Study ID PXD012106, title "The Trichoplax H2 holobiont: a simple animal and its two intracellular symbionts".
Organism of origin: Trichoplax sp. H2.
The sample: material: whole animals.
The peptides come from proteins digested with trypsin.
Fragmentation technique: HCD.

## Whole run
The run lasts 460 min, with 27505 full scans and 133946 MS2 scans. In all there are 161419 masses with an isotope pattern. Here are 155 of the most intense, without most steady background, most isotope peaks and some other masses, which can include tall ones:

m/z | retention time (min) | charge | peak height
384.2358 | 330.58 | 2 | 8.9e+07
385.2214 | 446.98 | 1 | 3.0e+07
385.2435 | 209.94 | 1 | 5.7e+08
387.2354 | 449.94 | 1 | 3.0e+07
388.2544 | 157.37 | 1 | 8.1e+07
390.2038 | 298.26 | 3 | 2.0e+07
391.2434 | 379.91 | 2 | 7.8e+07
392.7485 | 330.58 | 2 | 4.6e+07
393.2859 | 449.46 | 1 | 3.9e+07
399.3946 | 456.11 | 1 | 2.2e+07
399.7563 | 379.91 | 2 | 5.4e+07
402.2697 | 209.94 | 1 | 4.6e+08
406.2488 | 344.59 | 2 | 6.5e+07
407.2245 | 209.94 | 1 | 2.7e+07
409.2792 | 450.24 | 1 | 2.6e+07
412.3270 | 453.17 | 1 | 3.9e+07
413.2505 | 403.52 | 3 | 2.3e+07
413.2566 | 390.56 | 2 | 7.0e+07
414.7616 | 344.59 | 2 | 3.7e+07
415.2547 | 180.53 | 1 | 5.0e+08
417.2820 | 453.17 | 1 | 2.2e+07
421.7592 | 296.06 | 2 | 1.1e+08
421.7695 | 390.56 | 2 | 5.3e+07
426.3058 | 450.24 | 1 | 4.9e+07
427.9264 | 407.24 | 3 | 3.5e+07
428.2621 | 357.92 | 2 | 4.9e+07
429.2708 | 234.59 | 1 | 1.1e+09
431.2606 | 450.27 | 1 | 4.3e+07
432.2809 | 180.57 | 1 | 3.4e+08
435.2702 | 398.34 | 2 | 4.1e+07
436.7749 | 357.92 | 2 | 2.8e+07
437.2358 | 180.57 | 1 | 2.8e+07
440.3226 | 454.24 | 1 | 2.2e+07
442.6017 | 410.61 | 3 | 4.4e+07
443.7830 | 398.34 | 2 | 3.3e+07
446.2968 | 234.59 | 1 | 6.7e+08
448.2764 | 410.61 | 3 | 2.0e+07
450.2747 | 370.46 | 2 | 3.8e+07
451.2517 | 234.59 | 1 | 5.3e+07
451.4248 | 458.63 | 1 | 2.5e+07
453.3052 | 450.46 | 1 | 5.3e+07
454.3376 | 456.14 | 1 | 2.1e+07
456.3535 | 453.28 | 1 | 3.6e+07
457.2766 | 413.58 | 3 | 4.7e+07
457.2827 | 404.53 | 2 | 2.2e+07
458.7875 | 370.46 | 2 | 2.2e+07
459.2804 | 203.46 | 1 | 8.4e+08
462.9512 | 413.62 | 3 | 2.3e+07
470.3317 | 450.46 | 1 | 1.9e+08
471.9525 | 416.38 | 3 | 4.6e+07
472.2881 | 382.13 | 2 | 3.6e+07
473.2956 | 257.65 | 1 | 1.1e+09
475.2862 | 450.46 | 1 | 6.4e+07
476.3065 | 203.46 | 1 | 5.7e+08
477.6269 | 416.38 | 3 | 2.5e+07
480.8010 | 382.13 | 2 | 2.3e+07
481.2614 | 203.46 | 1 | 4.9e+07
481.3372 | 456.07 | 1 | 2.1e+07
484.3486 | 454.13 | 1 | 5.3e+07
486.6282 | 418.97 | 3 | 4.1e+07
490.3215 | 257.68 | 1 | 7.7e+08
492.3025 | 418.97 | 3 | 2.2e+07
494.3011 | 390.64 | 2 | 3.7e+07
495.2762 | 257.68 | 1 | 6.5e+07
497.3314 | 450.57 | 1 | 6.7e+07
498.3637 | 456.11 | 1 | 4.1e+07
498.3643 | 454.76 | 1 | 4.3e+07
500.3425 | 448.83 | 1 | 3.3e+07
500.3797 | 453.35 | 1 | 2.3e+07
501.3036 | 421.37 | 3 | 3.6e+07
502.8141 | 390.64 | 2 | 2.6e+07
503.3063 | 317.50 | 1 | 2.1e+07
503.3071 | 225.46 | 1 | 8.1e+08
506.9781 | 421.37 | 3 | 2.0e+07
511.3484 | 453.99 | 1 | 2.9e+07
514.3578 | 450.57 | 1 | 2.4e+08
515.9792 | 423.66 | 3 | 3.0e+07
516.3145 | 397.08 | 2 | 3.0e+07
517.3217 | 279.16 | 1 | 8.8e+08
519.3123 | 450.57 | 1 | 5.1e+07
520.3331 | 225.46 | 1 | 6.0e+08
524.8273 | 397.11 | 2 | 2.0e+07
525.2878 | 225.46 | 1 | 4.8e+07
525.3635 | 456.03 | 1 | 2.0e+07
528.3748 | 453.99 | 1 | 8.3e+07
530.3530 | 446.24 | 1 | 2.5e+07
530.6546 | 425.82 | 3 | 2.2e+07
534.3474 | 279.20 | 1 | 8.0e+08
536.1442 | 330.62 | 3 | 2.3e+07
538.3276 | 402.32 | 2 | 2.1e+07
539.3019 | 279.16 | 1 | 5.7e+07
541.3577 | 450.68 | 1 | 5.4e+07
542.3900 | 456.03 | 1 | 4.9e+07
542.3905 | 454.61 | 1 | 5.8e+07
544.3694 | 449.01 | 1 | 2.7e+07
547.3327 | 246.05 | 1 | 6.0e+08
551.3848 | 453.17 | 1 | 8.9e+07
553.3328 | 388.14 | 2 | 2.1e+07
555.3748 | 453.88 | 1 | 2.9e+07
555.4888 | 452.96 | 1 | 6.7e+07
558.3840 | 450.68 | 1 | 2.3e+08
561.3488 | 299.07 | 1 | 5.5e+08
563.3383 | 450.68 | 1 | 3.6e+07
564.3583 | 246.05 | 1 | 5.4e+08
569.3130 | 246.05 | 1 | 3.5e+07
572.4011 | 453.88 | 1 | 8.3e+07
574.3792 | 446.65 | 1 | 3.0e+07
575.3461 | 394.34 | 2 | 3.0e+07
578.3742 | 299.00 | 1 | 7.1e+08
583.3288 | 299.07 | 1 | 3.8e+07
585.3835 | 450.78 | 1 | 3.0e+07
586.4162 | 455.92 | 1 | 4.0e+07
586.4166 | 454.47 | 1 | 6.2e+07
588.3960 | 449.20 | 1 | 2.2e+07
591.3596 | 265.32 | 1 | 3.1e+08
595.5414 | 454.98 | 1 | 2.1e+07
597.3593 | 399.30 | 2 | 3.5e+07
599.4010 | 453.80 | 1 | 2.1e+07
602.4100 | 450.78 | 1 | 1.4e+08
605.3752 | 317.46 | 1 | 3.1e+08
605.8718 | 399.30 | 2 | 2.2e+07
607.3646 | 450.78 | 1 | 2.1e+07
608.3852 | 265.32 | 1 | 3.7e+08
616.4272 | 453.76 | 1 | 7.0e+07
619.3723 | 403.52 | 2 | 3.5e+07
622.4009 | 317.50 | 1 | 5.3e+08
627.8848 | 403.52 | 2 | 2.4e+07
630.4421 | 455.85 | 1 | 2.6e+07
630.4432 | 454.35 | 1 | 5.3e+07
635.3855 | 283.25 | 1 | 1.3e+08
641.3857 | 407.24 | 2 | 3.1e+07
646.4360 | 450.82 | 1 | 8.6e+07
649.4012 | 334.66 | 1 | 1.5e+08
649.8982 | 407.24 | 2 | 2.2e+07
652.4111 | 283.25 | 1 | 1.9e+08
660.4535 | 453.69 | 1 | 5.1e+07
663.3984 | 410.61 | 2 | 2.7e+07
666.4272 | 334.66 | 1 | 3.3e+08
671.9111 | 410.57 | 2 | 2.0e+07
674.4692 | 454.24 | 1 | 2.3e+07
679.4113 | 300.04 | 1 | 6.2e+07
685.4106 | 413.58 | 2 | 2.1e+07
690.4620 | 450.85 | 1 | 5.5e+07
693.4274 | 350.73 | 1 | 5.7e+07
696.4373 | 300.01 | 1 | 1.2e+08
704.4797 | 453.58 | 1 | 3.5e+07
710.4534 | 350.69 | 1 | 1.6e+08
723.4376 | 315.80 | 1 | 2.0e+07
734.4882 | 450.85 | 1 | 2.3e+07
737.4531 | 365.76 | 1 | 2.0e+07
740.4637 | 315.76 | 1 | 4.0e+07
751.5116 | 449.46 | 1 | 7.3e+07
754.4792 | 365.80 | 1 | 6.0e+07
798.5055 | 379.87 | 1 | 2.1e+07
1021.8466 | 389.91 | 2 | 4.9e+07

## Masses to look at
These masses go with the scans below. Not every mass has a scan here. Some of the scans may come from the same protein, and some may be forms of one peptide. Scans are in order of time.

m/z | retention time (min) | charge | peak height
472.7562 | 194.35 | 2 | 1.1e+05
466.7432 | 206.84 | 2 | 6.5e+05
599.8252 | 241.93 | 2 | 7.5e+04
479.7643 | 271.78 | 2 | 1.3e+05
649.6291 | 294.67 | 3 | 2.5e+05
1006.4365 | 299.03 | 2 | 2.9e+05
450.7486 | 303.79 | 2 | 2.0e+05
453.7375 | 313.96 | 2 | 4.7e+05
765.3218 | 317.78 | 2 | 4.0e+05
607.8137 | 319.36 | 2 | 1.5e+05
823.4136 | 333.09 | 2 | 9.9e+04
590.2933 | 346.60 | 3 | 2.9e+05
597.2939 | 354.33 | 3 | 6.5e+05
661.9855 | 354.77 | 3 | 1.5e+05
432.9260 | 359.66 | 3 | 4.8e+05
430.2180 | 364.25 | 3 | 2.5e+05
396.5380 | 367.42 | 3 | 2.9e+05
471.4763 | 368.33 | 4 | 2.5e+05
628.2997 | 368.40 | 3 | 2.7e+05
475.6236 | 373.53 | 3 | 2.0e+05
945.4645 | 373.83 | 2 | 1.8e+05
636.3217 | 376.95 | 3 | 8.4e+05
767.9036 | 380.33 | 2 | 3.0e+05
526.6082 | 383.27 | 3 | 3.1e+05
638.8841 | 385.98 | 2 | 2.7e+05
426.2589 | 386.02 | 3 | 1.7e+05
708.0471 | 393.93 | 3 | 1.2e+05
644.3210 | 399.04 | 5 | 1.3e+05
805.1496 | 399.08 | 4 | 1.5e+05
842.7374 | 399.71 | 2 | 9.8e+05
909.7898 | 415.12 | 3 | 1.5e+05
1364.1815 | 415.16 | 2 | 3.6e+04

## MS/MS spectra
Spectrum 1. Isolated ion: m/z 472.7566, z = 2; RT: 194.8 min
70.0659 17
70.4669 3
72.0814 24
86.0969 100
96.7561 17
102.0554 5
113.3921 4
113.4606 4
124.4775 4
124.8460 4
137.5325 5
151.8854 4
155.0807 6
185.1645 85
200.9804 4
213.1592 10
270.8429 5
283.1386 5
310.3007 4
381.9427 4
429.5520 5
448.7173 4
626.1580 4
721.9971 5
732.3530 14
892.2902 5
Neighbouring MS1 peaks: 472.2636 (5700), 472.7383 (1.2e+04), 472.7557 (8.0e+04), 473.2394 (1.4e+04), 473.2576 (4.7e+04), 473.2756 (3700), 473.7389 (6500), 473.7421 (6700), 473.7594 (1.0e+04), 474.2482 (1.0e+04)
Matched peaks: no assignments
ID: unidentified

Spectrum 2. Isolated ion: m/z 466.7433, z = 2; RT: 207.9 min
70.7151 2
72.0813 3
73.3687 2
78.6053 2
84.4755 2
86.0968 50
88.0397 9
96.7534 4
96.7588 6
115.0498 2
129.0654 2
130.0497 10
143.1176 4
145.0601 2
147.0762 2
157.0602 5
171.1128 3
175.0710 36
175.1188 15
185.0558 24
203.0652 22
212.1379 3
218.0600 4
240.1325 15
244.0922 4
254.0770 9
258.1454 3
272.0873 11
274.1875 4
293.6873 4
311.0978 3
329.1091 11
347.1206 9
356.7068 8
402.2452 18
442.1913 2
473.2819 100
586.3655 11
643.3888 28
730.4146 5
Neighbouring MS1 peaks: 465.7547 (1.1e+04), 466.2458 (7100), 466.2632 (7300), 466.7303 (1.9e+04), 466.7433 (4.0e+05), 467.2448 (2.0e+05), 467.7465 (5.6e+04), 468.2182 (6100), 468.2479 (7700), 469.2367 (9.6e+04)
Matched peaks: 175.12 (y1 +R), 274.19 (y2 +V), 402.25 (y3 +Q), 473.28 (y4 +A), 586.37 (y5 +I), 293.69 (y5^2), 643.39 (y6 +G), 730.41 (y7 +S), 203.07 (b2 +DS), 347.12 (b4 +SG), 356.71 (y7-18^2), 185.06 (b2-18), 272.09 (b3-18), 329.11 (b4-18), 442.19 (b5-18), 88.04 (a1), 175.07 (a2), 143.12 (int(GI-28)), 145.06 (int(SG)), 171.11 (int(GI)), 240.13 (int(SGI-18)), 258.15 (int(SGI)), 72.08 (immonium V), 86.10 (immonium L/I)
ID: DSSGIAQVR
Estimated confidence: 99%
Protein: Small ribosomal subunit protein uS15 (TRIADDRAFT_36727, B3SBL0, Trichoplax adhaerens)

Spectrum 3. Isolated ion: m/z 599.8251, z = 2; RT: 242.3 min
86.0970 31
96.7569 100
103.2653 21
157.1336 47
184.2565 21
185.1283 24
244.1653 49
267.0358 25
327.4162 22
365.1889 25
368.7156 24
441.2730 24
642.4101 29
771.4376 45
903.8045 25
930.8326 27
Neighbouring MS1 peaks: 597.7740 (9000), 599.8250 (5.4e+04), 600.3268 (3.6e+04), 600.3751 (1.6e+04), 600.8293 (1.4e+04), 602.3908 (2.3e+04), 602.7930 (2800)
Matched peaks: 244.17 (y2 +PK), 771.44 (y8), 185.13 (b2 +AL), 157.13 (a2), 86.10 (immonium L/I)
ID: ALNEGGVQSVPK
Estimated confidence: 90%
Protein: Electron transfer flavoprotein-ubiquinone oxidoreductase (TRIADDRAFT_56357, B3RXW8, Trichoplax adhaerens)

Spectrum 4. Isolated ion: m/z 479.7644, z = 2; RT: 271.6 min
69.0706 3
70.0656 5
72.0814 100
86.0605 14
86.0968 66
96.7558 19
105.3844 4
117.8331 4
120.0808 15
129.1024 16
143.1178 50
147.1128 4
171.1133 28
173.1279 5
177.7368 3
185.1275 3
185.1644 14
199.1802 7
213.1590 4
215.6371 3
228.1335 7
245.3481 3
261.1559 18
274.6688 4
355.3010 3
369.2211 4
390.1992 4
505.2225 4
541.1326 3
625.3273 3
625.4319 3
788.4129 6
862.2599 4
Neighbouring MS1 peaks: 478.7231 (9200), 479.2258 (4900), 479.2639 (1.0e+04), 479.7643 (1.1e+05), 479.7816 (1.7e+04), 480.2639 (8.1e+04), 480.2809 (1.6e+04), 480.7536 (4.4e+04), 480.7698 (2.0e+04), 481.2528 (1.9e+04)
Matched peaks: 147.11 (y1 +K), 261.16 (y2 +N), 390.20 (y3 +E), 505.22 (y4 +D), 788.41 (y7 +GLI), 171.11 (b2 +VA), 228.13 (b3 +G), 129.10 (y1-18), 143.12 (a2), 72.08 (immonium V), 86.10 (immonium L/I)
ID: VAGLIDENK
Estimated confidence: 99%
Protein: Aldehyde dehydrogenase (TRIADDRAFT_59449, B3S5R6, Trichoplax adhaerens)

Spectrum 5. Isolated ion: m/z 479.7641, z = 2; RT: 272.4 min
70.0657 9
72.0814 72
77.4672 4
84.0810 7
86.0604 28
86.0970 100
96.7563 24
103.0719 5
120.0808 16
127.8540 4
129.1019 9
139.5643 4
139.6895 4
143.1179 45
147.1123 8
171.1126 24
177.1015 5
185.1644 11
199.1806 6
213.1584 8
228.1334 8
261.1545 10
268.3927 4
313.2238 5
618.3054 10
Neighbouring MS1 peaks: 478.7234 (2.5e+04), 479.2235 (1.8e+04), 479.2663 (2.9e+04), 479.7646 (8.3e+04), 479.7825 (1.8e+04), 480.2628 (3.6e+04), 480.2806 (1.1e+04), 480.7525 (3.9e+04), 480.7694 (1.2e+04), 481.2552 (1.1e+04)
Same precursor as scan 4. Shared peaks include that scan's b2, b3, y1 and y2.
Matched peaks: 147.11 (y1 +K), 261.15 (y2 +N), 618.31 (y5 +IDE), 171.11 (b2 +VA), 228.13 (b3 +G), 129.10 (y1-18), 143.12 (a2), 72.08 (immonium V), 84.08 (immonium K-17), 86.10 (immonium L/I)
ID: VAGLIDENK
Estimated confidence: 98%
Protein: Aldehyde dehydrogenase (TRIADDRAFT_59449, B3S5R6, Trichoplax adhaerens)

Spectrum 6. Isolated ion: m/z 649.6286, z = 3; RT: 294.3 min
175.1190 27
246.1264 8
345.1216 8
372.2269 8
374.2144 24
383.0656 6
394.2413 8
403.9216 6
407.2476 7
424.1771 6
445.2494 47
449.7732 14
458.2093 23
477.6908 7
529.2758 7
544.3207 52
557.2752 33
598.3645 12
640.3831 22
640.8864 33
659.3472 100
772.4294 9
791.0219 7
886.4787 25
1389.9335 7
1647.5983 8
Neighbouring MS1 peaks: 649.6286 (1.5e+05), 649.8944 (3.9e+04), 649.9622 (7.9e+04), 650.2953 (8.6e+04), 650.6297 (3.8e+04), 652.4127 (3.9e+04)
Matched peaks: 175.12 (y1 +R), 374.21 (y3 +AQ), 445.25 (y4 +A), 544.32 (y5 +V), 659.35 (y6 +D), 772.43 (y7 +I), 886.48 (y8 +N), 345.12 (b3 +SPC[+57.0215]), 458.21 (b4 +I), 557.28 (b5 +V)
ID: SPC[+57.0215]IVDDNC[+57.0215]NIDVAAQR
Estimated confidence: 99%
Protein: Aldehyde dehydrogenase (TRIADDRAFT_59449, B3S5R6, Trichoplax adhaerens)

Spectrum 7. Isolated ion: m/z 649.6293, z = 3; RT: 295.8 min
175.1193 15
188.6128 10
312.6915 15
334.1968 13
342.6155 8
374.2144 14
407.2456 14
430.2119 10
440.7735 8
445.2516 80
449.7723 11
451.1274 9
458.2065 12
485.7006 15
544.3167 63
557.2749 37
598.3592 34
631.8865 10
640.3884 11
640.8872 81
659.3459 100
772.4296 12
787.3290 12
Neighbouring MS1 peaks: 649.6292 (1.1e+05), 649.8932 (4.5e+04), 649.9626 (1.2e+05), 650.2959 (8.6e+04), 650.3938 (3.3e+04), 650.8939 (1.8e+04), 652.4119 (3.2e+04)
The same precursor as scan 6, but 2 min later. Shared peaks include that scan's b4, b5, y1, y3, y4, y5, y6 and y7.
Matched peaks: 175.12 (y1 +R), 374.21 (y3 +AQ), 445.25 (y4 +A), 544.32 (y5 +V), 659.35 (y6 +D), 772.43 (y7 +I), 458.21 (b4), 557.27 (b5 +V), 787.33 (b7 +DD), 430.21 (a4)
ID: SPC[+57.0215]IVDDNC[+57.0215]NIDVAAQR
Estimated confidence: 99%
Protein: Aldehyde dehydrogenase (TRIADDRAFT_59449, B3S5R6, Trichoplax adhaerens)

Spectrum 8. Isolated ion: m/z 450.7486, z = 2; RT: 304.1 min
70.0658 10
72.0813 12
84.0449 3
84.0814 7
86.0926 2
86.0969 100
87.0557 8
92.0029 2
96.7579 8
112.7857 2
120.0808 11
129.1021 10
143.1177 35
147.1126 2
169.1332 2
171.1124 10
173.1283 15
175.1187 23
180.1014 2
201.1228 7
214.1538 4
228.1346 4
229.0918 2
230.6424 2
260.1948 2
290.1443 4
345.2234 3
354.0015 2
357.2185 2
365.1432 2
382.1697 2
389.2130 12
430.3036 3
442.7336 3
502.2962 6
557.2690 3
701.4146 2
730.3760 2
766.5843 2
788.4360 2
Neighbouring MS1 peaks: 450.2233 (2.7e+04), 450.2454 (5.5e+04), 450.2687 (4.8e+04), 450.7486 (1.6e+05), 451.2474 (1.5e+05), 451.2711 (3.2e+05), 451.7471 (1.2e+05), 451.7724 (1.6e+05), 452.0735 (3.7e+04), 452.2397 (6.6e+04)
Matched peaks: 175.12 (y1 +R), 290.14 (y2 +D), 389.21 (y3 +V), 502.30 (y4 +L), 730.38 (y6 +NN), 171.11 (b2 +GL), 382.17 (b4-17), 143.12 (a2), 228.13 (int(LN)), 229.09 (int(NN)), 72.08 (immonium V), 86.10 (immonium L/I), 87.06 (immonium N)
ID: GLNNLVDR
Estimated confidence: 75%
Protein: Methyltransferase domain-containing protein (TRIADDRAFT_61335, B3SAP8, Trichoplax adhaerens), if the peptide is right

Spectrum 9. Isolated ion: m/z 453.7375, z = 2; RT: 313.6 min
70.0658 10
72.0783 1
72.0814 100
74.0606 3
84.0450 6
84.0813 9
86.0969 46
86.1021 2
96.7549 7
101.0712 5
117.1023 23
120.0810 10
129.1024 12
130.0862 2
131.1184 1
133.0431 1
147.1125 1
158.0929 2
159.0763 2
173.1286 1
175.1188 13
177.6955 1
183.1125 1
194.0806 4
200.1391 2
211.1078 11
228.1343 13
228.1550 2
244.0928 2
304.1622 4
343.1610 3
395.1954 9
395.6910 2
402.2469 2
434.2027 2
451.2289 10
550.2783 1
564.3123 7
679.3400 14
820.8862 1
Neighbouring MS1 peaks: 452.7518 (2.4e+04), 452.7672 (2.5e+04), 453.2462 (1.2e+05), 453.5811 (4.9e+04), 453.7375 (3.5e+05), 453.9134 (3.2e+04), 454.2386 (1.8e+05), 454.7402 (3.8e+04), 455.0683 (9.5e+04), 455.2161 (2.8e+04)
Matched peaks: no assignments
ID: no confident match

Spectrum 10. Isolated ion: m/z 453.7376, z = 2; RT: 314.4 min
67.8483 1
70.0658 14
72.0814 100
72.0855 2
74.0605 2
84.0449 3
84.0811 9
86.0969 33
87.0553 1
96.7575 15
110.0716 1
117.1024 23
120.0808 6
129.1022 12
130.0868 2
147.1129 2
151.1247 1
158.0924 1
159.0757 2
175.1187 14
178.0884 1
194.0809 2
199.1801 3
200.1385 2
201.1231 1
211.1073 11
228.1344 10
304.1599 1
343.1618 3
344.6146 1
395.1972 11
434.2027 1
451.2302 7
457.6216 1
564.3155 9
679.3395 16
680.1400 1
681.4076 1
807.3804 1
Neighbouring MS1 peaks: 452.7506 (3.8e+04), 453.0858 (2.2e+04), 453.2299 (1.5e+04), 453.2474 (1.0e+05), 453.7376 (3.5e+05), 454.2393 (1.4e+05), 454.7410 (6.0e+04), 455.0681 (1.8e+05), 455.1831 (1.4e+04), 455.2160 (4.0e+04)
Matched peaks: no assignments
ID: unassigned

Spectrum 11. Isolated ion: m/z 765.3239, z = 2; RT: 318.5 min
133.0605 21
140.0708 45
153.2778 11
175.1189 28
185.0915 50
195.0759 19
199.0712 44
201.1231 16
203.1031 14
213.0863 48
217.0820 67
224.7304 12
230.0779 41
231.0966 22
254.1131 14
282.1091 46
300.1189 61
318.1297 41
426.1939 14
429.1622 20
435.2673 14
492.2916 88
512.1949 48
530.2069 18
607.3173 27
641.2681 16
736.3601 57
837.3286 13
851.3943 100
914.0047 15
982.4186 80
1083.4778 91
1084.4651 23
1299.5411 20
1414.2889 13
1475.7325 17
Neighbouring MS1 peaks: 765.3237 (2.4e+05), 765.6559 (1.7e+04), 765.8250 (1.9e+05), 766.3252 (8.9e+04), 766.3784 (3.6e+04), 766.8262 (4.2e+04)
Matched peaks: 175.12 (y1 +R), 435.27 (y3 +FL), 492.29 (y4 +G), 607.32 (y5 +D), 736.36 (y6 +E), 851.39 (y7 +D), 426.19 (y7^2), 982.42 (y8 +M), 1083.48 (y9 +T), 1299.54 (y11 +SE), 231.10 (b2 +ET), 318.13 (b3 +S), 641.27 (y11-18^2), 213.09 (b2-18), 300.12 (b3-18), 429.16 (b4-18), 530.21 (b5-18), 203.10 (a2), 199.07 (int(SE-18)), 217.08 (int(SE))
ID: ETSETMDEDGFLR
Estimated confidence: 99%
Protein: 4-coumarate--CoA ligase (TRIADDRAFT_37979, B3S1W0, Trichoplax adhaerens)

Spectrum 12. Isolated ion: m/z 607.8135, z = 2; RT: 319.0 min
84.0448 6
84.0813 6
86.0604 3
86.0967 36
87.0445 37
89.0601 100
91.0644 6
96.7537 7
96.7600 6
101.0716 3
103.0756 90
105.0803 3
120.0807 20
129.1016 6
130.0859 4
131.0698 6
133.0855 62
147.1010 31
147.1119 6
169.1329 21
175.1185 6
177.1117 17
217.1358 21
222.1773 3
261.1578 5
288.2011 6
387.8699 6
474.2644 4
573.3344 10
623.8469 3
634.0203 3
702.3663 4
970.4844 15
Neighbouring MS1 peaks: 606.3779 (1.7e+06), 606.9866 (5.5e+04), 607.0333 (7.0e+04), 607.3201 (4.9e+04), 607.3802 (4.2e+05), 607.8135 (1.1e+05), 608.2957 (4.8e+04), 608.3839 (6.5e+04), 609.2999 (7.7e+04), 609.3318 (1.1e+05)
Matched peaks: 175.12 (y1 +R), 288.20 (y2 +L), 474.26 (y4 +GE), 573.33 (y5 +V), 702.37 (y6 +E), 970.48 (y9 +GPN), 217.14 (a2), 84.04 (immonium E-18), 86.10 (immonium L/I)
ID: LMGPNEVGELR
Estimated confidence: 99%
Protein: 4-coumarate--CoA ligase (TRIADDRAFT_37979, B3S1W0, Trichoplax adhaerens)

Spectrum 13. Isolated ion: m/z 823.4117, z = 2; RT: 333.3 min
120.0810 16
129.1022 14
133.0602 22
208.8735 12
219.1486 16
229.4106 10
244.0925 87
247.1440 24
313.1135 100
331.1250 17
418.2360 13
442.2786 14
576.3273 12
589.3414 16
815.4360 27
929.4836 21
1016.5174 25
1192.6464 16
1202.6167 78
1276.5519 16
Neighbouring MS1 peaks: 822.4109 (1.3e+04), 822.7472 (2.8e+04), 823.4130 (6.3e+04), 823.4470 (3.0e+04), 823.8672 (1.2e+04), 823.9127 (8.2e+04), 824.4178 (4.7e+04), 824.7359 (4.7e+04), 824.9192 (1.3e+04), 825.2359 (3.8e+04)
Matched peaks: 442.28 (y4), 589.34 (y5 +F), 815.44 (y7 +PE), 929.48 (y8 +N), 1016.52 (y9 +S), 1202.62 (y11 +SV), 244.09 (b2 +DQ), 331.13 (b3 +S), 313.11 (b3-18), 120.08 (immonium F)
ID: DQSISVSNPEFGPLR
Estimated confidence: 99%
Protein: APAF-1 helical domain-containing protein (TRIADDRAFT_64424, B3SDZ7, Trichoplax adhaerens)

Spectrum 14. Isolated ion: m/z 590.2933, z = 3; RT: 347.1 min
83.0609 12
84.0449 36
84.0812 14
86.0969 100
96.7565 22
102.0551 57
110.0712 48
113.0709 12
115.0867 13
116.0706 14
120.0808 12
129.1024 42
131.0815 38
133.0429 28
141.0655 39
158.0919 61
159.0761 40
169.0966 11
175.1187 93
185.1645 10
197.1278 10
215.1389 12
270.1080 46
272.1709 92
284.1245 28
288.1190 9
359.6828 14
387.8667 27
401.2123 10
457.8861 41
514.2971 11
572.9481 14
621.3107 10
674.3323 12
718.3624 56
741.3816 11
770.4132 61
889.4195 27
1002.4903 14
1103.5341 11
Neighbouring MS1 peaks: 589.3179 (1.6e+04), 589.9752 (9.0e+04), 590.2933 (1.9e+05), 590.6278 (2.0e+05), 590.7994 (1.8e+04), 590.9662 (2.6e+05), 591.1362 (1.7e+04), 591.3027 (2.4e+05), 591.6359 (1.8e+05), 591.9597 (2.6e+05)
Matched peaks: 175.12 (y1 +R), 272.17 (y2 +P), 401.21 (y3 +E), 514.30 (y4 +L), 674.33 (y5 +C[+57.0215]), 889.42 (y8 +SGA), 1002.49 (y9 +L), 1103.53 (y10 +T), 741.38 (y14^2), 159.08 (b2 +AS), 288.12 (b3 +E), 158.09 (y1-17), 141.07 (b2-18), 270.11 (b3-18), 131.08 (a2), 197.13 (int(TL-18)), 215.14 (int(TL)), 84.04 (immonium E-18), 86.10 (immonium L/I), 102.06 (immonium E), 110.07 (immonium H), 133.04 (immonium C(cam))
ID: ASEIGAHTLSGAC[+57.0215]LEPR
Estimated confidence: 99%
Protein: Electron transfer flavoprotein-ubiquinone oxidoreductase (TRIADDRAFT_56357, B3RXW8, Trichoplax adhaerens)

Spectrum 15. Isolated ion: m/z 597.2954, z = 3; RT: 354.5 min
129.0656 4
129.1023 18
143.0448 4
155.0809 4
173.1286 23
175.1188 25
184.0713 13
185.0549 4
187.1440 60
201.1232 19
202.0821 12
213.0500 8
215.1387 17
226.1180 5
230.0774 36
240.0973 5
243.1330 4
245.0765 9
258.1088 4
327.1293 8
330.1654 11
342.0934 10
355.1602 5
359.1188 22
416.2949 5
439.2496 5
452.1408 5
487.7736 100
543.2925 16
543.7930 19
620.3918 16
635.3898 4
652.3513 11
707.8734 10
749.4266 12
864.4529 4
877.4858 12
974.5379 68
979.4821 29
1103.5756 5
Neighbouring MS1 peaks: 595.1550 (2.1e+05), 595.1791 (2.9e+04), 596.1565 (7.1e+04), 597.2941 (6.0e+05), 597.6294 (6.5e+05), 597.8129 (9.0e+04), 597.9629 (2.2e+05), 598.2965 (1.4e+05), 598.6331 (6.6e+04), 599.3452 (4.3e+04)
Matched peaks: 175.12 (y1 +R), 416.29 (y3 +LK), 620.39 (y5 +GF), 749.43 (y6 +E), 877.49 (y8 +GA), 439.25 (y8^2), 974.54 (y9 +P), 487.77 (y9^2), 1103.58 (y10 +E), 652.35 (y12^2 +SL), 230.08 (b2 +ND), 359.12 (b3 +E), 543.29 (y10-18^2), 707.87 (y13-17^2), 213.05 (b2-17), 342.09 (b3-17), 202.08 (a2), 129.07 (int(GA)), 155.08 (int(PG)), 173.13 (int(SL-28)), 201.12 (int(SL)), 215.14 (int(LE-28)), 226.12 (int(PGA)), 240.10 (int(EQ-18)), 243.13 (int(LE)), 245.08 (int(DE)), 258.11 (int(EQ)), 330.17 (int(SLE)), 355.16 (int(EPGA)), 543.79 (y10-18^2 isotope)
ID: NDEQSLEPGAEGFLKR
Estimated confidence: 99%
Protein: L-type lectin-like domain-containing protein (TRIADDRAFT_28425, B3S302, Trichoplax adhaerens)

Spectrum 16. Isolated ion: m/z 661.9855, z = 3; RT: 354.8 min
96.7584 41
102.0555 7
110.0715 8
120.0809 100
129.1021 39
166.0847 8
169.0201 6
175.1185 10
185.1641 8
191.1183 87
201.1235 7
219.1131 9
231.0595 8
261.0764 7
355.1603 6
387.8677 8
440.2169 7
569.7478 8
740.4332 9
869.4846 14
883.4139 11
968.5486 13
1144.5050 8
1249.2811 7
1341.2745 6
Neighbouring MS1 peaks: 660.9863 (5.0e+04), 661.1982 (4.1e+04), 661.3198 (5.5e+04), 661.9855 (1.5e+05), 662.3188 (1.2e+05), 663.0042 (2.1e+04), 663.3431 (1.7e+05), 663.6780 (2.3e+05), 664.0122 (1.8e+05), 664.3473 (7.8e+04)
Matched peaks: 175.12 (y1 +R), 740.43 (y7), 869.48 (y8 +E), 968.55 (y9 +V), 883.41 (y16^2), 219.11 (b2 +AF), 191.12 (a2), 201.12 (int(VT)), 231.06 (int(DD)), 102.06 (immonium E), 110.07 (immonium H), 120.08 (immonium F)
ID: AFDDDDVTHVEGVVNPVR
Estimated confidence: 90%
Protein: Obg-like ATPase 1 (TRIADDRAFT_30808, B3S896, Trichoplax adhaerens)

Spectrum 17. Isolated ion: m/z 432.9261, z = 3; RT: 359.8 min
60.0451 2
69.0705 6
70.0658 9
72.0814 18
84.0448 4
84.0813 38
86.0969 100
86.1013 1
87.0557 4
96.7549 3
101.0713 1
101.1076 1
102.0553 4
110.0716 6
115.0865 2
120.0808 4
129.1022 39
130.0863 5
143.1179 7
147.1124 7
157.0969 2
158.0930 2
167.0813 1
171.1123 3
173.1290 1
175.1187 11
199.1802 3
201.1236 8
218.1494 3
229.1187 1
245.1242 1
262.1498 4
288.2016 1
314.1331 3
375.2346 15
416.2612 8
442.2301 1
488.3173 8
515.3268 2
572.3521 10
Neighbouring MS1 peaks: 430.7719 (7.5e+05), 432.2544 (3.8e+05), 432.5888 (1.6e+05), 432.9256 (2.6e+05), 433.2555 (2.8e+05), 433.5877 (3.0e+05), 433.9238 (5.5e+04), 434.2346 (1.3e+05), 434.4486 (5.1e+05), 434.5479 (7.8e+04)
Matched peaks: 175.12 (y1 +R), 288.20 (y2 +L), 416.26 (y3 +Q), 515.33 (y4 +V), 572.35 (y5 +G), 171.11 (b2 +GL), 158.09 (y1-17), 143.12 (a2), 129.10 (int(GV-28)), 157.10 (int(GV)), 314.13 (int(PSE)), 442.23 (int(KPSE)), 60.05 (immonium S), 70.07 (immonium P), 72.08 (immonium V), 84.04 (immonium E-18), 84.08 (immonium K-17), 86.10 (immonium L/I), 101.07 (immonium Q), 101.11 (immonium K), 102.06 (immonium E)
ID: GLKPSEIGVQLR
Estimated confidence: 99%
Protein: Small ribosomal subunit protein uS15 (TRIADDRAFT_36727, B3SBL0, Trichoplax adhaerens)

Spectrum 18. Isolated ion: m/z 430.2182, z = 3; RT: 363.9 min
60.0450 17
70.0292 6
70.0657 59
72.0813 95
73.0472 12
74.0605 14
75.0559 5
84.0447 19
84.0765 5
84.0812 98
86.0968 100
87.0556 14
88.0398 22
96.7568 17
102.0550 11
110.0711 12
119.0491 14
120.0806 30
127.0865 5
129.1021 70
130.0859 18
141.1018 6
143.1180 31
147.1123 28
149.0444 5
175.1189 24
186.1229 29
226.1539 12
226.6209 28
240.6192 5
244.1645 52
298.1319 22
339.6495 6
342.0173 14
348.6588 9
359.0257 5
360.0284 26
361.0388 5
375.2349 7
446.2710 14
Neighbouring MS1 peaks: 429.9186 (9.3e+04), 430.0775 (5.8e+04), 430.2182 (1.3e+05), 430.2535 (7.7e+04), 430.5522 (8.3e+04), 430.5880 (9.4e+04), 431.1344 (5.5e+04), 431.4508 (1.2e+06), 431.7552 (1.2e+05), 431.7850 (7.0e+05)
Matched peaks: 175.12 (y1 +R), 375.23 (y3 +SI), 446.27 (y4 +A), 240.62 (b4^2), 298.13 (b5^2 +D), 348.66 (b6^2 +T), 339.65 (b6-18^2), 60.05 (immonium S), 74.06 (immonium T), 84.04 (immonium E-18), 86.10 (immonium L/I), 88.04 (immonium D), 102.06 (immonium E), 110.07 (immonium H), 120.08 (immonium F)
ID: GREHDTFASIR
Estimated confidence: 99%
Protein: L-type lectin-like domain-containing protein (TRIADDRAFT_28425, B3S302, Trichoplax adhaerens)

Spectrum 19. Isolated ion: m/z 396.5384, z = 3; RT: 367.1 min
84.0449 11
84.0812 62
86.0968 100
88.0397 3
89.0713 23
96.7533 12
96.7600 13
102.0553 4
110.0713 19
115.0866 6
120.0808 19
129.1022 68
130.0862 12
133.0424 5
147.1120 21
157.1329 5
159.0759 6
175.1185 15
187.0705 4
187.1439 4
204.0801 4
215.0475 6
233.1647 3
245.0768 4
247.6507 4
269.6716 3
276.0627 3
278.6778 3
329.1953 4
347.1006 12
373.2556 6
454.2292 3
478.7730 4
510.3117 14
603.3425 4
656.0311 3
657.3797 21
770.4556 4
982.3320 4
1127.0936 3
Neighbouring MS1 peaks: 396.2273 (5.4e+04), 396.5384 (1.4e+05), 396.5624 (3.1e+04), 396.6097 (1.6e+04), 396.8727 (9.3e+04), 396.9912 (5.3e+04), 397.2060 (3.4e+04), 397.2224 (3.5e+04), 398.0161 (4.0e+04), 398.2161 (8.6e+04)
Matched peaks: 175.12 (y1 +R), 373.26 (y3 +VV), 510.31 (y4 +H), 657.38 (y5 +F), 329.20 (y5^2), 770.46 (y6 +I), 478.77 (y8^2 +DA), 347.10 (b3 +AC[+57.0215]D), 204.08 (a2), 159.08 (int(DA-28)), 187.07 (int(DA)), 276.06 (int(C[+57.0215]D)), 86.10 (immonium L/I), 88.04 (immonium D), 110.07 (immonium H), 120.08 (immonium F), 133.04 (immonium C(cam))
ID: AC[+57.0215]DAIFHVVR
Estimated confidence: 99%
Protein: Obg-like ATPase 1 (TRIADDRAFT_30808, B3S896, Trichoplax adhaerens)

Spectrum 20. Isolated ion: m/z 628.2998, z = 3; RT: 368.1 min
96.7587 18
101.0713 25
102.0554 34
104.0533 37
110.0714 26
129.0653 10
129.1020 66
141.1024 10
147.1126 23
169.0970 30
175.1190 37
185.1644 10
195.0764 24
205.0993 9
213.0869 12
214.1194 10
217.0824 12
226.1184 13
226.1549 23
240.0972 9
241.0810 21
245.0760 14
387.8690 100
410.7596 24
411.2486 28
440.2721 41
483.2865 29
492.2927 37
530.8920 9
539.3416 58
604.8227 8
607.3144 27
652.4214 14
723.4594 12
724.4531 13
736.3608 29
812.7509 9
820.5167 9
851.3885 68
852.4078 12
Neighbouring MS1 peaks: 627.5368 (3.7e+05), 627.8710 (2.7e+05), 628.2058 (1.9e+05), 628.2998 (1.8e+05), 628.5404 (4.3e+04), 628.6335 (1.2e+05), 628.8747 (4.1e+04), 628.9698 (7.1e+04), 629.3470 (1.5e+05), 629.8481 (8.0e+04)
Against scan 11, this peptide measures about 353.24 Da heavier. The peaks in common include that scan's y1, y4, y5, y6 and y7.
Matched peaks: 175.12 (y1 +R), 492.29 (y4 +GFL), 607.31 (y5 +D), 736.36 (y6 +E), 851.39 (y7 +D), 226.15 (b2 +KP), 102.06 (immonium E), 104.05 (immonium M)
ID: KPKETSETMDEDGFLR
Estimated confidence: 90%
Protein: 4-coumarate--CoA ligase (TRIADDRAFT_37979, B3S1W0, Trichoplax adhaerens)

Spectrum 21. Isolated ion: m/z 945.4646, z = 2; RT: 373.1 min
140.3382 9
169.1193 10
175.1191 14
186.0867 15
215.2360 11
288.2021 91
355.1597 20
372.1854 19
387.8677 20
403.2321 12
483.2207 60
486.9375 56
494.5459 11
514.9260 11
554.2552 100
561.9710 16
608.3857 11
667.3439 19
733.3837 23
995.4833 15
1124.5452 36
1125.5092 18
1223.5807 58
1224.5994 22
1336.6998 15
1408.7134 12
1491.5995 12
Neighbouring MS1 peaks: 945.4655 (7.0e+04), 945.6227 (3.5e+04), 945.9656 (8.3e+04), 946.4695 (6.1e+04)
Matched peaks: 175.12 (y1 +R), 288.20 (y2 +L), 403.23 (y3 +D), 733.38 (y6 +SKD), 995.48 (y8 +FD), 1223.58 (y10 +VE), 1336.70 (y11 +I), 355.16 (b4), 483.22 (b5 +Q), 554.26 (b6 +A), 667.34 (b7 +I), 186.09 (int(GQ)), 372.19 (int(SVGQ))
ID: [-17.0265]-QSVGQAIVEFDSKDDLR
Estimated confidence: 99%
Protein: RRM domain-containing protein (TRIADDRAFT_63986, B3S0L3, Trichoplax adhaerens)

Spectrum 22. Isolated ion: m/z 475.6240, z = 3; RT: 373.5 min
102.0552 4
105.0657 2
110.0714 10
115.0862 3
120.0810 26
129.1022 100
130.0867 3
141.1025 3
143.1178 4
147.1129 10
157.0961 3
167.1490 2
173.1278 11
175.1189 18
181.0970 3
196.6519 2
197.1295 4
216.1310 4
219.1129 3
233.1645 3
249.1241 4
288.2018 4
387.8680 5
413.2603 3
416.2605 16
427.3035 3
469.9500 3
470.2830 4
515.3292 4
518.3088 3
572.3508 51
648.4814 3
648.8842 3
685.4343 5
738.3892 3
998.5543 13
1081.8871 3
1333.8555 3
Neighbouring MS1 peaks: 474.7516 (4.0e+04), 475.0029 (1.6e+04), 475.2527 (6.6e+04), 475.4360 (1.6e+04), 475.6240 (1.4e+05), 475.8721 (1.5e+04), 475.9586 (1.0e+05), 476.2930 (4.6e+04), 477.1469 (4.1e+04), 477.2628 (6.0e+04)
Compared with scan 17, this peptide measures about 128.09 Da heavier. Shared peaks include that scan's y1, y2, y3, y4 and y5.
Matched peaks: 175.12 (y1 +R), 288.20 (y2 +L), 416.26 (y3 +Q), 515.33 (y4 +V), 572.35 (y5 +G), 685.43 (y6 +I), 998.55 (y9 +PSE), 648.88 (y12^2 +GLK), 427.30 (b4), 141.10 (b3-18^2), 469.95 (precursor-17^3), 102.06 (immonium E), 470.28 (precursor-17^3 isotope)
ID: KGLKPSEIGVQLR
Estimated confidence: 99%
Protein: Small ribosomal subunit protein uS15 (TRIADDRAFT_36727, B3SBL0, Trichoplax adhaerens)

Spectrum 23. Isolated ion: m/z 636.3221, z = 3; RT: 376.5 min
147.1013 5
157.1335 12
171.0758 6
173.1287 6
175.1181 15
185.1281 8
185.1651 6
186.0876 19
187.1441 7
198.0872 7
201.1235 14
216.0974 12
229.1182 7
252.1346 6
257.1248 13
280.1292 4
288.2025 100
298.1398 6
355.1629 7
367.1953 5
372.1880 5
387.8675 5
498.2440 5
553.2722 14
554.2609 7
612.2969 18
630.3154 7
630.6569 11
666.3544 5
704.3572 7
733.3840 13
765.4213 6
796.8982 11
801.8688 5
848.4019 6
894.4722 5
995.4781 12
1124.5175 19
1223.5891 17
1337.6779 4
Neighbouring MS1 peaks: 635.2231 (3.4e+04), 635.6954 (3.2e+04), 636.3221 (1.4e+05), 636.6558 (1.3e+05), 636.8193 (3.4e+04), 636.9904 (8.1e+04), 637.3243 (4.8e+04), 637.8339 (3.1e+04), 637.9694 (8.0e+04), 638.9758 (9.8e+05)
Compared with scan 21, the neutral mass is about 17.03 Da heavier. Recurring here: scan 21's y1, y2, y6, y8 and y10. Shifted by that mass: that scan's b4 to 372.19.
Matched peaks: 175.12 (y1 +R), 288.20 (y2 +L), 733.38 (y6), 367.20 (y6^2), 848.40 (y7 +D), 995.48 (y8 +F), 498.24 (y8^2), 1124.52 (y9 +E), 1223.59 (y10 +V), 612.30 (y10^2), 704.36 (y12^2 +AI), 796.90 (y14^2 +GQ), 216.10 (b2 +QS), 372.19 (b4 +VG), 198.09 (b2-18), 298.14 (b3-17), 355.16 (b4-17), 553.27 (b6-18), 554.26 (b6-17), 666.35 (b7-18), 765.42 (b8-18), 894.47 (b9-18), 801.87 (b15-17^2), 630.32 (precursor-18^3), 157.13 (int(AI-28)), 185.13 (int(AI)), 186.09 (int(GQ)), 201.12 (int(VE-28)), 229.12 (int(VE)), 257.12 (int(GQA))
ID: QSVGQAIVEFDSKDDLR
Estimated confidence: 99%
Protein: RRM domain-containing protein (TRIADDRAFT_63986, B3S0L3, Trichoplax adhaerens)

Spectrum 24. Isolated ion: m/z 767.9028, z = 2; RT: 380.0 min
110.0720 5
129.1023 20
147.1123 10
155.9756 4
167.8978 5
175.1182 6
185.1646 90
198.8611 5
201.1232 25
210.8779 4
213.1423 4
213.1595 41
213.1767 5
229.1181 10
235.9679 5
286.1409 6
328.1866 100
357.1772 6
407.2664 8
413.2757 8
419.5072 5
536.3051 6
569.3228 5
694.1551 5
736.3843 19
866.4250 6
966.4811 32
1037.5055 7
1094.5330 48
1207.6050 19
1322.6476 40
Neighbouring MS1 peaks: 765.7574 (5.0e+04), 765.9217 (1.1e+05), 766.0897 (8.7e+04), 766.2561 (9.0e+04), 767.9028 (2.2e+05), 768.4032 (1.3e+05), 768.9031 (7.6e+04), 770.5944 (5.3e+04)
Matched peaks: 147.11 (y1 +K), 407.27 (y3 +FL), 536.31 (y4 +E), 736.38 (y6 +AE), 966.48 (y8 +TE), 1037.51 (y9 +A), 1094.53 (y10 +G), 1207.61 (y11 +L), 1322.65 (y12 +D), 213.16 (b2 +LV), 328.19 (b3 +D), 569.32 (b6 +LGA), 129.10 (y1-18), 185.16 (a2), 201.12 (int(DL-28)), 229.12 (int(DL)), 286.14 (int(DLG)), 357.18 (int(DLGA))
ID: LVDLGATEAEEFLK
Estimated confidence: 99%
Protein: Obg-like ATPase 1 (TRIADDRAFT_30808, B3S896, Trichoplax adhaerens)

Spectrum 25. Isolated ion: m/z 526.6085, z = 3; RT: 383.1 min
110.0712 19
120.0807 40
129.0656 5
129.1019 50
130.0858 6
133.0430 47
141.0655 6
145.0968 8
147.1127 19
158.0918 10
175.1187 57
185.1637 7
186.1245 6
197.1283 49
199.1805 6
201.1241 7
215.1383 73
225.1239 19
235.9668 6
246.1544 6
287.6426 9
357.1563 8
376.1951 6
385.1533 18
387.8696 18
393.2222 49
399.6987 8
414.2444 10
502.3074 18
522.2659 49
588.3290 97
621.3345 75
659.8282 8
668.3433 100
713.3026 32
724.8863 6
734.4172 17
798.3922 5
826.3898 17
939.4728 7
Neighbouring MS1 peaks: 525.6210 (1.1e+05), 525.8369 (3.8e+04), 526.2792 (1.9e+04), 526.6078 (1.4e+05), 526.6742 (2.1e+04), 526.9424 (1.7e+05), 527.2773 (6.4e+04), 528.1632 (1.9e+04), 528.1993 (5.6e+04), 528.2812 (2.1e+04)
Matched peaks: 175.12 (y1 +R), 246.15 (y2 +A), 393.22 (y3 +F), 522.27 (y4 +E), 621.33 (y5 +V), 734.42 (y6 +I), 502.31 (y8^2 +RI), 588.33 (y10^2 +GD), 668.34 (y11^2 +C[+57.0215]), 724.89 (y12^2 +L), 158.09 (y1-17), 376.20 (y3-17), 659.83 (y11-17^2), 225.12 (b2-18), 385.15 (b3-18), 713.30 (b6-18), 357.16 (b6-18^2), 826.39 (b7-18), 939.47 (b8-18), 215.14 (a2), 120.08 (immonium F), 133.04 (immonium C(cam))
ID: ELC[+57.0215]GDRIIVEFAR
Estimated confidence: 99%
Protein: RRM domain-containing protein (TRIADDRAFT_63986, B3S0L3, Trichoplax adhaerens)

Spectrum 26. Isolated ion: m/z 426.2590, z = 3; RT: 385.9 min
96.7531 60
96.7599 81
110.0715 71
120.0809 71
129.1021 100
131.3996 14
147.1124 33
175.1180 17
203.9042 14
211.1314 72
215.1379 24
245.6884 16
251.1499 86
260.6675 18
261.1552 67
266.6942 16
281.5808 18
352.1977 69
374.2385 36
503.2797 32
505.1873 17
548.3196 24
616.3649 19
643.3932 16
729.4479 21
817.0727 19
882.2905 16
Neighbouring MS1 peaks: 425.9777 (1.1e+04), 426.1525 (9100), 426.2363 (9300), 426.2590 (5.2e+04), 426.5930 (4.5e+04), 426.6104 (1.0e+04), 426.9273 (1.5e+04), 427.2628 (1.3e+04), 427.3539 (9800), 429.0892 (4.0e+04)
Matched peaks: 147.11 (y1 +K), 261.16 (y3 +GG), 374.24 (y4 +L), 503.28 (y5 +E), 616.36 (y6 +L), 729.45 (y7 +I), 251.15 (b2 +HL), 352.20 (b3 +T), 548.32 (b5 +PV), 129.10 (y1-18), 643.39 (b6-18), 215.14 (int(LT)), 110.07 (immonium H)
ID: HLTPVILELGGK
Estimated confidence: 99%
Protein: Aldehyde dehydrogenase (TRIADDRAFT_59449, B3S5R6, Trichoplax adhaerens)

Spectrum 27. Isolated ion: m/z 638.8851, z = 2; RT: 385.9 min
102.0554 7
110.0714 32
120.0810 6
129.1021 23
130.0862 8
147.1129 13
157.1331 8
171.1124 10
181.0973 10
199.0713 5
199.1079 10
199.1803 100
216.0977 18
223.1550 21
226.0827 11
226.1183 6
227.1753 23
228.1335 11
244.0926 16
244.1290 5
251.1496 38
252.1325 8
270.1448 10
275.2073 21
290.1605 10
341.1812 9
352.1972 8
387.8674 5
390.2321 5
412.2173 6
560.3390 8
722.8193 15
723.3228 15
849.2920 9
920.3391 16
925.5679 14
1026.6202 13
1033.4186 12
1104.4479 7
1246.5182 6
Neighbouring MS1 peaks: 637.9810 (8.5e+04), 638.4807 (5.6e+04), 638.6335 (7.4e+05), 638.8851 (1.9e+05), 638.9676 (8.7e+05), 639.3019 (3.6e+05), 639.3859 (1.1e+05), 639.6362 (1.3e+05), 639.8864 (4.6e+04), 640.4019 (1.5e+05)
Same neutral mass as scan 26, at another charge and at about the same time. Recurring here: scan 26's b2, b3 and y1.
Matched peaks: 147.11 (y1 +K), 925.57 (y9), 1026.62 (y10 +T), 251.15 (b2 +HL), 352.20 (b3 +T), 129.10 (y1-18), 130.09 (y1-17), 244.13 (y3-17), 223.16 (a2), 228.13 (int(LGG)), 102.06 (immonium E), 110.07 (immonium H)
ID: HLTPVILELGGK
Estimated confidence: 90%
Protein: Aldehyde dehydrogenase (TRIADDRAFT_59449, B3S5R6, Trichoplax adhaerens)

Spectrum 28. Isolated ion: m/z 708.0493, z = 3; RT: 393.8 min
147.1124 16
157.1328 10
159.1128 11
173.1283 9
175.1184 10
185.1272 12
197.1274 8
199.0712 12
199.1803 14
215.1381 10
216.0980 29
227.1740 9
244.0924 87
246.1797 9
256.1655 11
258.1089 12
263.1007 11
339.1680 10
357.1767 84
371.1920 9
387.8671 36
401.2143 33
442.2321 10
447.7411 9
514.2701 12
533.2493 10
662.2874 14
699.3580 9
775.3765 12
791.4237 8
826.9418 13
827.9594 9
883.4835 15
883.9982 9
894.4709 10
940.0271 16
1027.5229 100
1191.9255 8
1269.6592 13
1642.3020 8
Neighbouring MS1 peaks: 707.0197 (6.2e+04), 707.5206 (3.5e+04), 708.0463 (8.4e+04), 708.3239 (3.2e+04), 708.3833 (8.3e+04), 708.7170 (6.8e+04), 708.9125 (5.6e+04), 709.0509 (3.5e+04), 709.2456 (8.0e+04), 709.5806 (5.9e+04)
Matched peaks: 175.12 (y1 +R), 401.21 (y3 +PE), 1027.52 (y8), 514.27 (y8^2), 1269.66 (y10 +EL), 699.36 (y11^2 +Q), 791.42 (y13^2 +AI), 826.94 (y14^2 +A), 883.48 (y15^2 +I), 940.03 (y16^2 +L), 244.09 (b2 +NE), 357.18 (b3 +L), 339.17 (b3-18), 216.10 (a2), 157.13 (int(IA-28)), 185.13 (int(IA)), 199.18 (int(LI-28)), 227.17 (int(LI)), 256.17 (int(IAA)), 258.11 (int(QE)), 371.19 (int(IQE)), 442.23 (int(AIQE))
ID: NELIAAIQELPQWSKPER
Estimated confidence: 99%
Protein: Aldehyde dehydrogenase (TRIADDRAFT_59449, B3S5R6, Trichoplax adhaerens)

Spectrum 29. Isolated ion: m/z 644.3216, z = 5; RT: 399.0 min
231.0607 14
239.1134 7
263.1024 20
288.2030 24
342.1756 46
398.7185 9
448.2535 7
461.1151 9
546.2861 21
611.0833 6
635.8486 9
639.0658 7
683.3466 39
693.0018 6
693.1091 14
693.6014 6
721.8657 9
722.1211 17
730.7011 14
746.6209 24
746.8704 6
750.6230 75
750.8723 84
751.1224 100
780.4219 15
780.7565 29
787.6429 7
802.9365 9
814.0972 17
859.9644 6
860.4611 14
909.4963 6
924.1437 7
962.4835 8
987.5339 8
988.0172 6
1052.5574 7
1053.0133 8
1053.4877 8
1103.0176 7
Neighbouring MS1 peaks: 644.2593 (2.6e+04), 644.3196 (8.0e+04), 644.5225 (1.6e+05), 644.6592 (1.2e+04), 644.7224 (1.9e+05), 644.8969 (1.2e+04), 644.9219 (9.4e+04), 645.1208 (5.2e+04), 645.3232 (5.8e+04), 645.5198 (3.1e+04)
Matched peaks: 288.20 (y2 +LR), 546.29 (y4 +EE), 683.35 (y5 +H), 342.18 (y5^2), 398.72 (y6^2 +I), 448.25 (y7^2 +V), 802.94 (y13^2), 859.96 (y14^2 +N), 909.50 (y15^2 +V), 987.53 (y17^2 +GV), 780.42 (y20^3 +HVE), 814.10 (y21^3 +T), 461.12 (int(DDDD)), 780.76 (y20^3 isotope)
ID: AFDDDDVTHVEGVVNPVRDLEVIHEELR
Estimated confidence: 90%
Protein: Obg-like ATPase 1 (TRIADDRAFT_30808, B3S896, Trichoplax adhaerens)

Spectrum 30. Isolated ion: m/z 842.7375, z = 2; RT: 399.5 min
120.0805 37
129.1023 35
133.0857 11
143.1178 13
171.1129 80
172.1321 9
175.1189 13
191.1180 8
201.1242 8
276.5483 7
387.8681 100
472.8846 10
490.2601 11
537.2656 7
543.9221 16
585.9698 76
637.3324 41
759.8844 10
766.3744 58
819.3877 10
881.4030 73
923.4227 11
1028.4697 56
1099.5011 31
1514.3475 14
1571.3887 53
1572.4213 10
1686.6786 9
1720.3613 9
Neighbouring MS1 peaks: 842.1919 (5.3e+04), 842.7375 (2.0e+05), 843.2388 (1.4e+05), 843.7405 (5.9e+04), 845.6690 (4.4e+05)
Matched peaks: no assignments
ID: unidentified

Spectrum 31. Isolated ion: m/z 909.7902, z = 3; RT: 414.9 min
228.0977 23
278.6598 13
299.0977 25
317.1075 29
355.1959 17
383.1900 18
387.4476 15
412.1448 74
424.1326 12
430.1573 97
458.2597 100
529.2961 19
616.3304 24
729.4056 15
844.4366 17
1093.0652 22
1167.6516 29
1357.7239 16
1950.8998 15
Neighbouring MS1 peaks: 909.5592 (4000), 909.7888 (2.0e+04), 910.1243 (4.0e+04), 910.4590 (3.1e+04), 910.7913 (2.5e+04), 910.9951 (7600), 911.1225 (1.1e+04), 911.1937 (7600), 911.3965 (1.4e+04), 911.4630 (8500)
Matched peaks: 458.26 (y4), 529.30 (y5 +A), 616.33 (y6 +S), 729.41 (y7 +I), 844.44 (y8 +D), 1167.65 (y11 +PLL), 1093.07 (y21^2), 228.10 (b2 +[+42.0106]-AN), 430.16 (b4 +SD), 412.14 (b4-18), 299.10 (int(NSD-18)), 317.11 (int(NSD)), 355.20 (int(SAPV)), 383.19 (int(PEGV))
ID: [+42.0106]-ANSDIPEGVLFGM[+15.9949]GNPLLDISAPVDK
Estimated confidence: 90%
Protein: Adenosine kinase (TRIADDRAFT_50549, B3S1W1, Trichoplax adhaerens)

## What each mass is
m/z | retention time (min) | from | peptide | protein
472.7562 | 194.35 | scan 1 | unassigned | -
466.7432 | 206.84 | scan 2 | DSSGIAQVR | Small ribosomal subunit protein uS15 (B3SBL0)
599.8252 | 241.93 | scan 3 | ALNEGGVQSVPK | Electron transfer flavoprotein-ubiquinone oxidoreductase (B3RXW8)
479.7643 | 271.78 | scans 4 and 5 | VAGLIDENK | Aldehyde dehydrogenase (B3S5R6)
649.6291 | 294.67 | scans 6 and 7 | SPC[+57.0215]IVDDNC[+57.0215]NIDVAAQR | Aldehyde dehydrogenase (B3S5R6)
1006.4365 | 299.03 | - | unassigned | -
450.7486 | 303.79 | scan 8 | GLNNLVDR (uncertain) | Methyltransferase domain-containing protein (B3SAP8), if the peptide is right
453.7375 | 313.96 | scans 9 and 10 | unassigned | -
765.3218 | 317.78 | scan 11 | ETSETMDEDGFLR | 4-coumarate--CoA ligase (B3S1W0)
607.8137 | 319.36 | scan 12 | LMGPNEVGELR | 4-coumarate--CoA ligase (B3S1W0)
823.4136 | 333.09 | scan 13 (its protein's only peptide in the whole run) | DQSISVSNPEFGPLR | APAF-1 helical domain-containing protein (B3SDZ7) (rests on one peptide)
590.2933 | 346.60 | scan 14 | ASEIGAHTLSGAC[+57.0215]LEPR | Electron transfer flavoprotein-ubiquinone oxidoreductase (B3RXW8)
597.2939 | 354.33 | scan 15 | NDEQSLEPGAEGFLKR | L-type lectin-like domain-containing protein (B3S302)
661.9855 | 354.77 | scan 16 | AFDDDDVTHVEGVVNPVR | Obg-like ATPase 1 (B3S896)
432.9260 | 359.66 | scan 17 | GLKPSEIGVQLR | Small ribosomal subunit protein uS15 (B3SBL0)
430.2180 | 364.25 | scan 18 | GREHDTFASIR | L-type lectin-like domain-containing protein (B3S302)
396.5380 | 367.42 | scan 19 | AC[+57.0215]DAIFHVVR | Obg-like ATPase 1 (B3S896)
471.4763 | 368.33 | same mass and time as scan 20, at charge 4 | KPKETSETMDEDGFLR | 4-coumarate--CoA ligase (B3S1W0)
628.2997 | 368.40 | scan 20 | KPKETSETMDEDGFLR | 4-coumarate--CoA ligase (B3S1W0)
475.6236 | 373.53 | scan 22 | KGLKPSEIGVQLR | Small ribosomal subunit protein uS15 (B3SBL0)
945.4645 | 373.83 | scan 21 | [-17.0265]-QSVGQAIVEFDSKDDLR | RRM domain-containing protein (B3S0L3)
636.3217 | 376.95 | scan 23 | QSVGQAIVEFDSKDDLR | RRM domain-containing protein (B3S0L3)
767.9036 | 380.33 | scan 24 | LVDLGATEAEEFLK | Obg-like ATPase 1 (B3S896)
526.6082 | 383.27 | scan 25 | ELC[+57.0215]GDRIIVEFAR | RRM domain-containing protein (B3S0L3)
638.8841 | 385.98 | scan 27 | HLTPVILELGGK | Aldehyde dehydrogenase (B3S5R6)
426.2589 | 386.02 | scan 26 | HLTPVILELGGK | Aldehyde dehydrogenase (B3S5R6)
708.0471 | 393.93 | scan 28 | NELIAAIQELPQWSKPER | Aldehyde dehydrogenase (B3S5R6)
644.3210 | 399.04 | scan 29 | AFDDDDVTHVEGVVNPVRDLEVIHEELR | Obg-like ATPase 1 (B3S896)
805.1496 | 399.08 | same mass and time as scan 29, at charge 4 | AFDDDDVTHVEGVVNPVRDLEVIHEELR | Obg-like ATPase 1 (B3S896)
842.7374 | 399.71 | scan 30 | unassigned | -
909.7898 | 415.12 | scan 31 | [+42.0106]-ANSDIPEGVLFGM[+15.9949]GNPLLDISAPVDK | Adenosine kinase (B3S1W1)
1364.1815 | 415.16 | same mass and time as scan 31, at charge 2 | [+42.0106]-ANSDIPEGVLFGM[+15.9949]GNPLLDISAPVDK | Adenosine kinase (B3S1W1)

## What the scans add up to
- Scans 2, 17 and 22: 3 peptides of Small ribosomal subunit protein uS15 (TRIADDRAFT_36727, B3SBL0, Trichoplax adhaerens). These scans cover residues 43-64 of its 151 residues.
- Scans 3 and 14: 2 peptides of Electron transfer flavoprotein-ubiquinone oxidoreductase (TRIADDRAFT_56357, B3RXW8, Trichoplax adhaerens). These scans cover residues 102-118 and 361-372 of its 610 residues.
- Scans 4, 5, 6, 7, 26, 27 and 28: 4 peptides of Aldehyde dehydrogenase (TRIADDRAFT_59449, B3S5R6, Trichoplax adhaerens). These scans cover residues 101-118, 235-263 and 326-334 of its 531 residues.
- Scans 11, 12 and 20: 3 peptides of 4-coumarate--CoA ligase (TRIADDRAFT_37979, B3S1W0, Trichoplax adhaerens). These scans cover residues 317-327 and 340-355 of its 478 residues.
- Scans 15 and 18: 2 peptides of L-type lectin-like domain-containing protein (TRIADDRAFT_28425, B3S302, Trichoplax adhaerens). These scans cover residues 20-35 and 187-197 of its 327 residues.
- Scans 16, 19, 24 and 29: 4 peptides of Obg-like ATPase 1 (TRIADDRAFT_30808, B3S896, Trichoplax adhaerens). These scans cover residues 109-146 and 259-272 of its 386 residues.
- Scans 21, 23 and 25: 2 peptides of RRM domain-containing protein (TRIADDRAFT_63986, B3S0L3, Trichoplax adhaerens). These scans cover residues 59-71 and 150-166 of its 263 residues.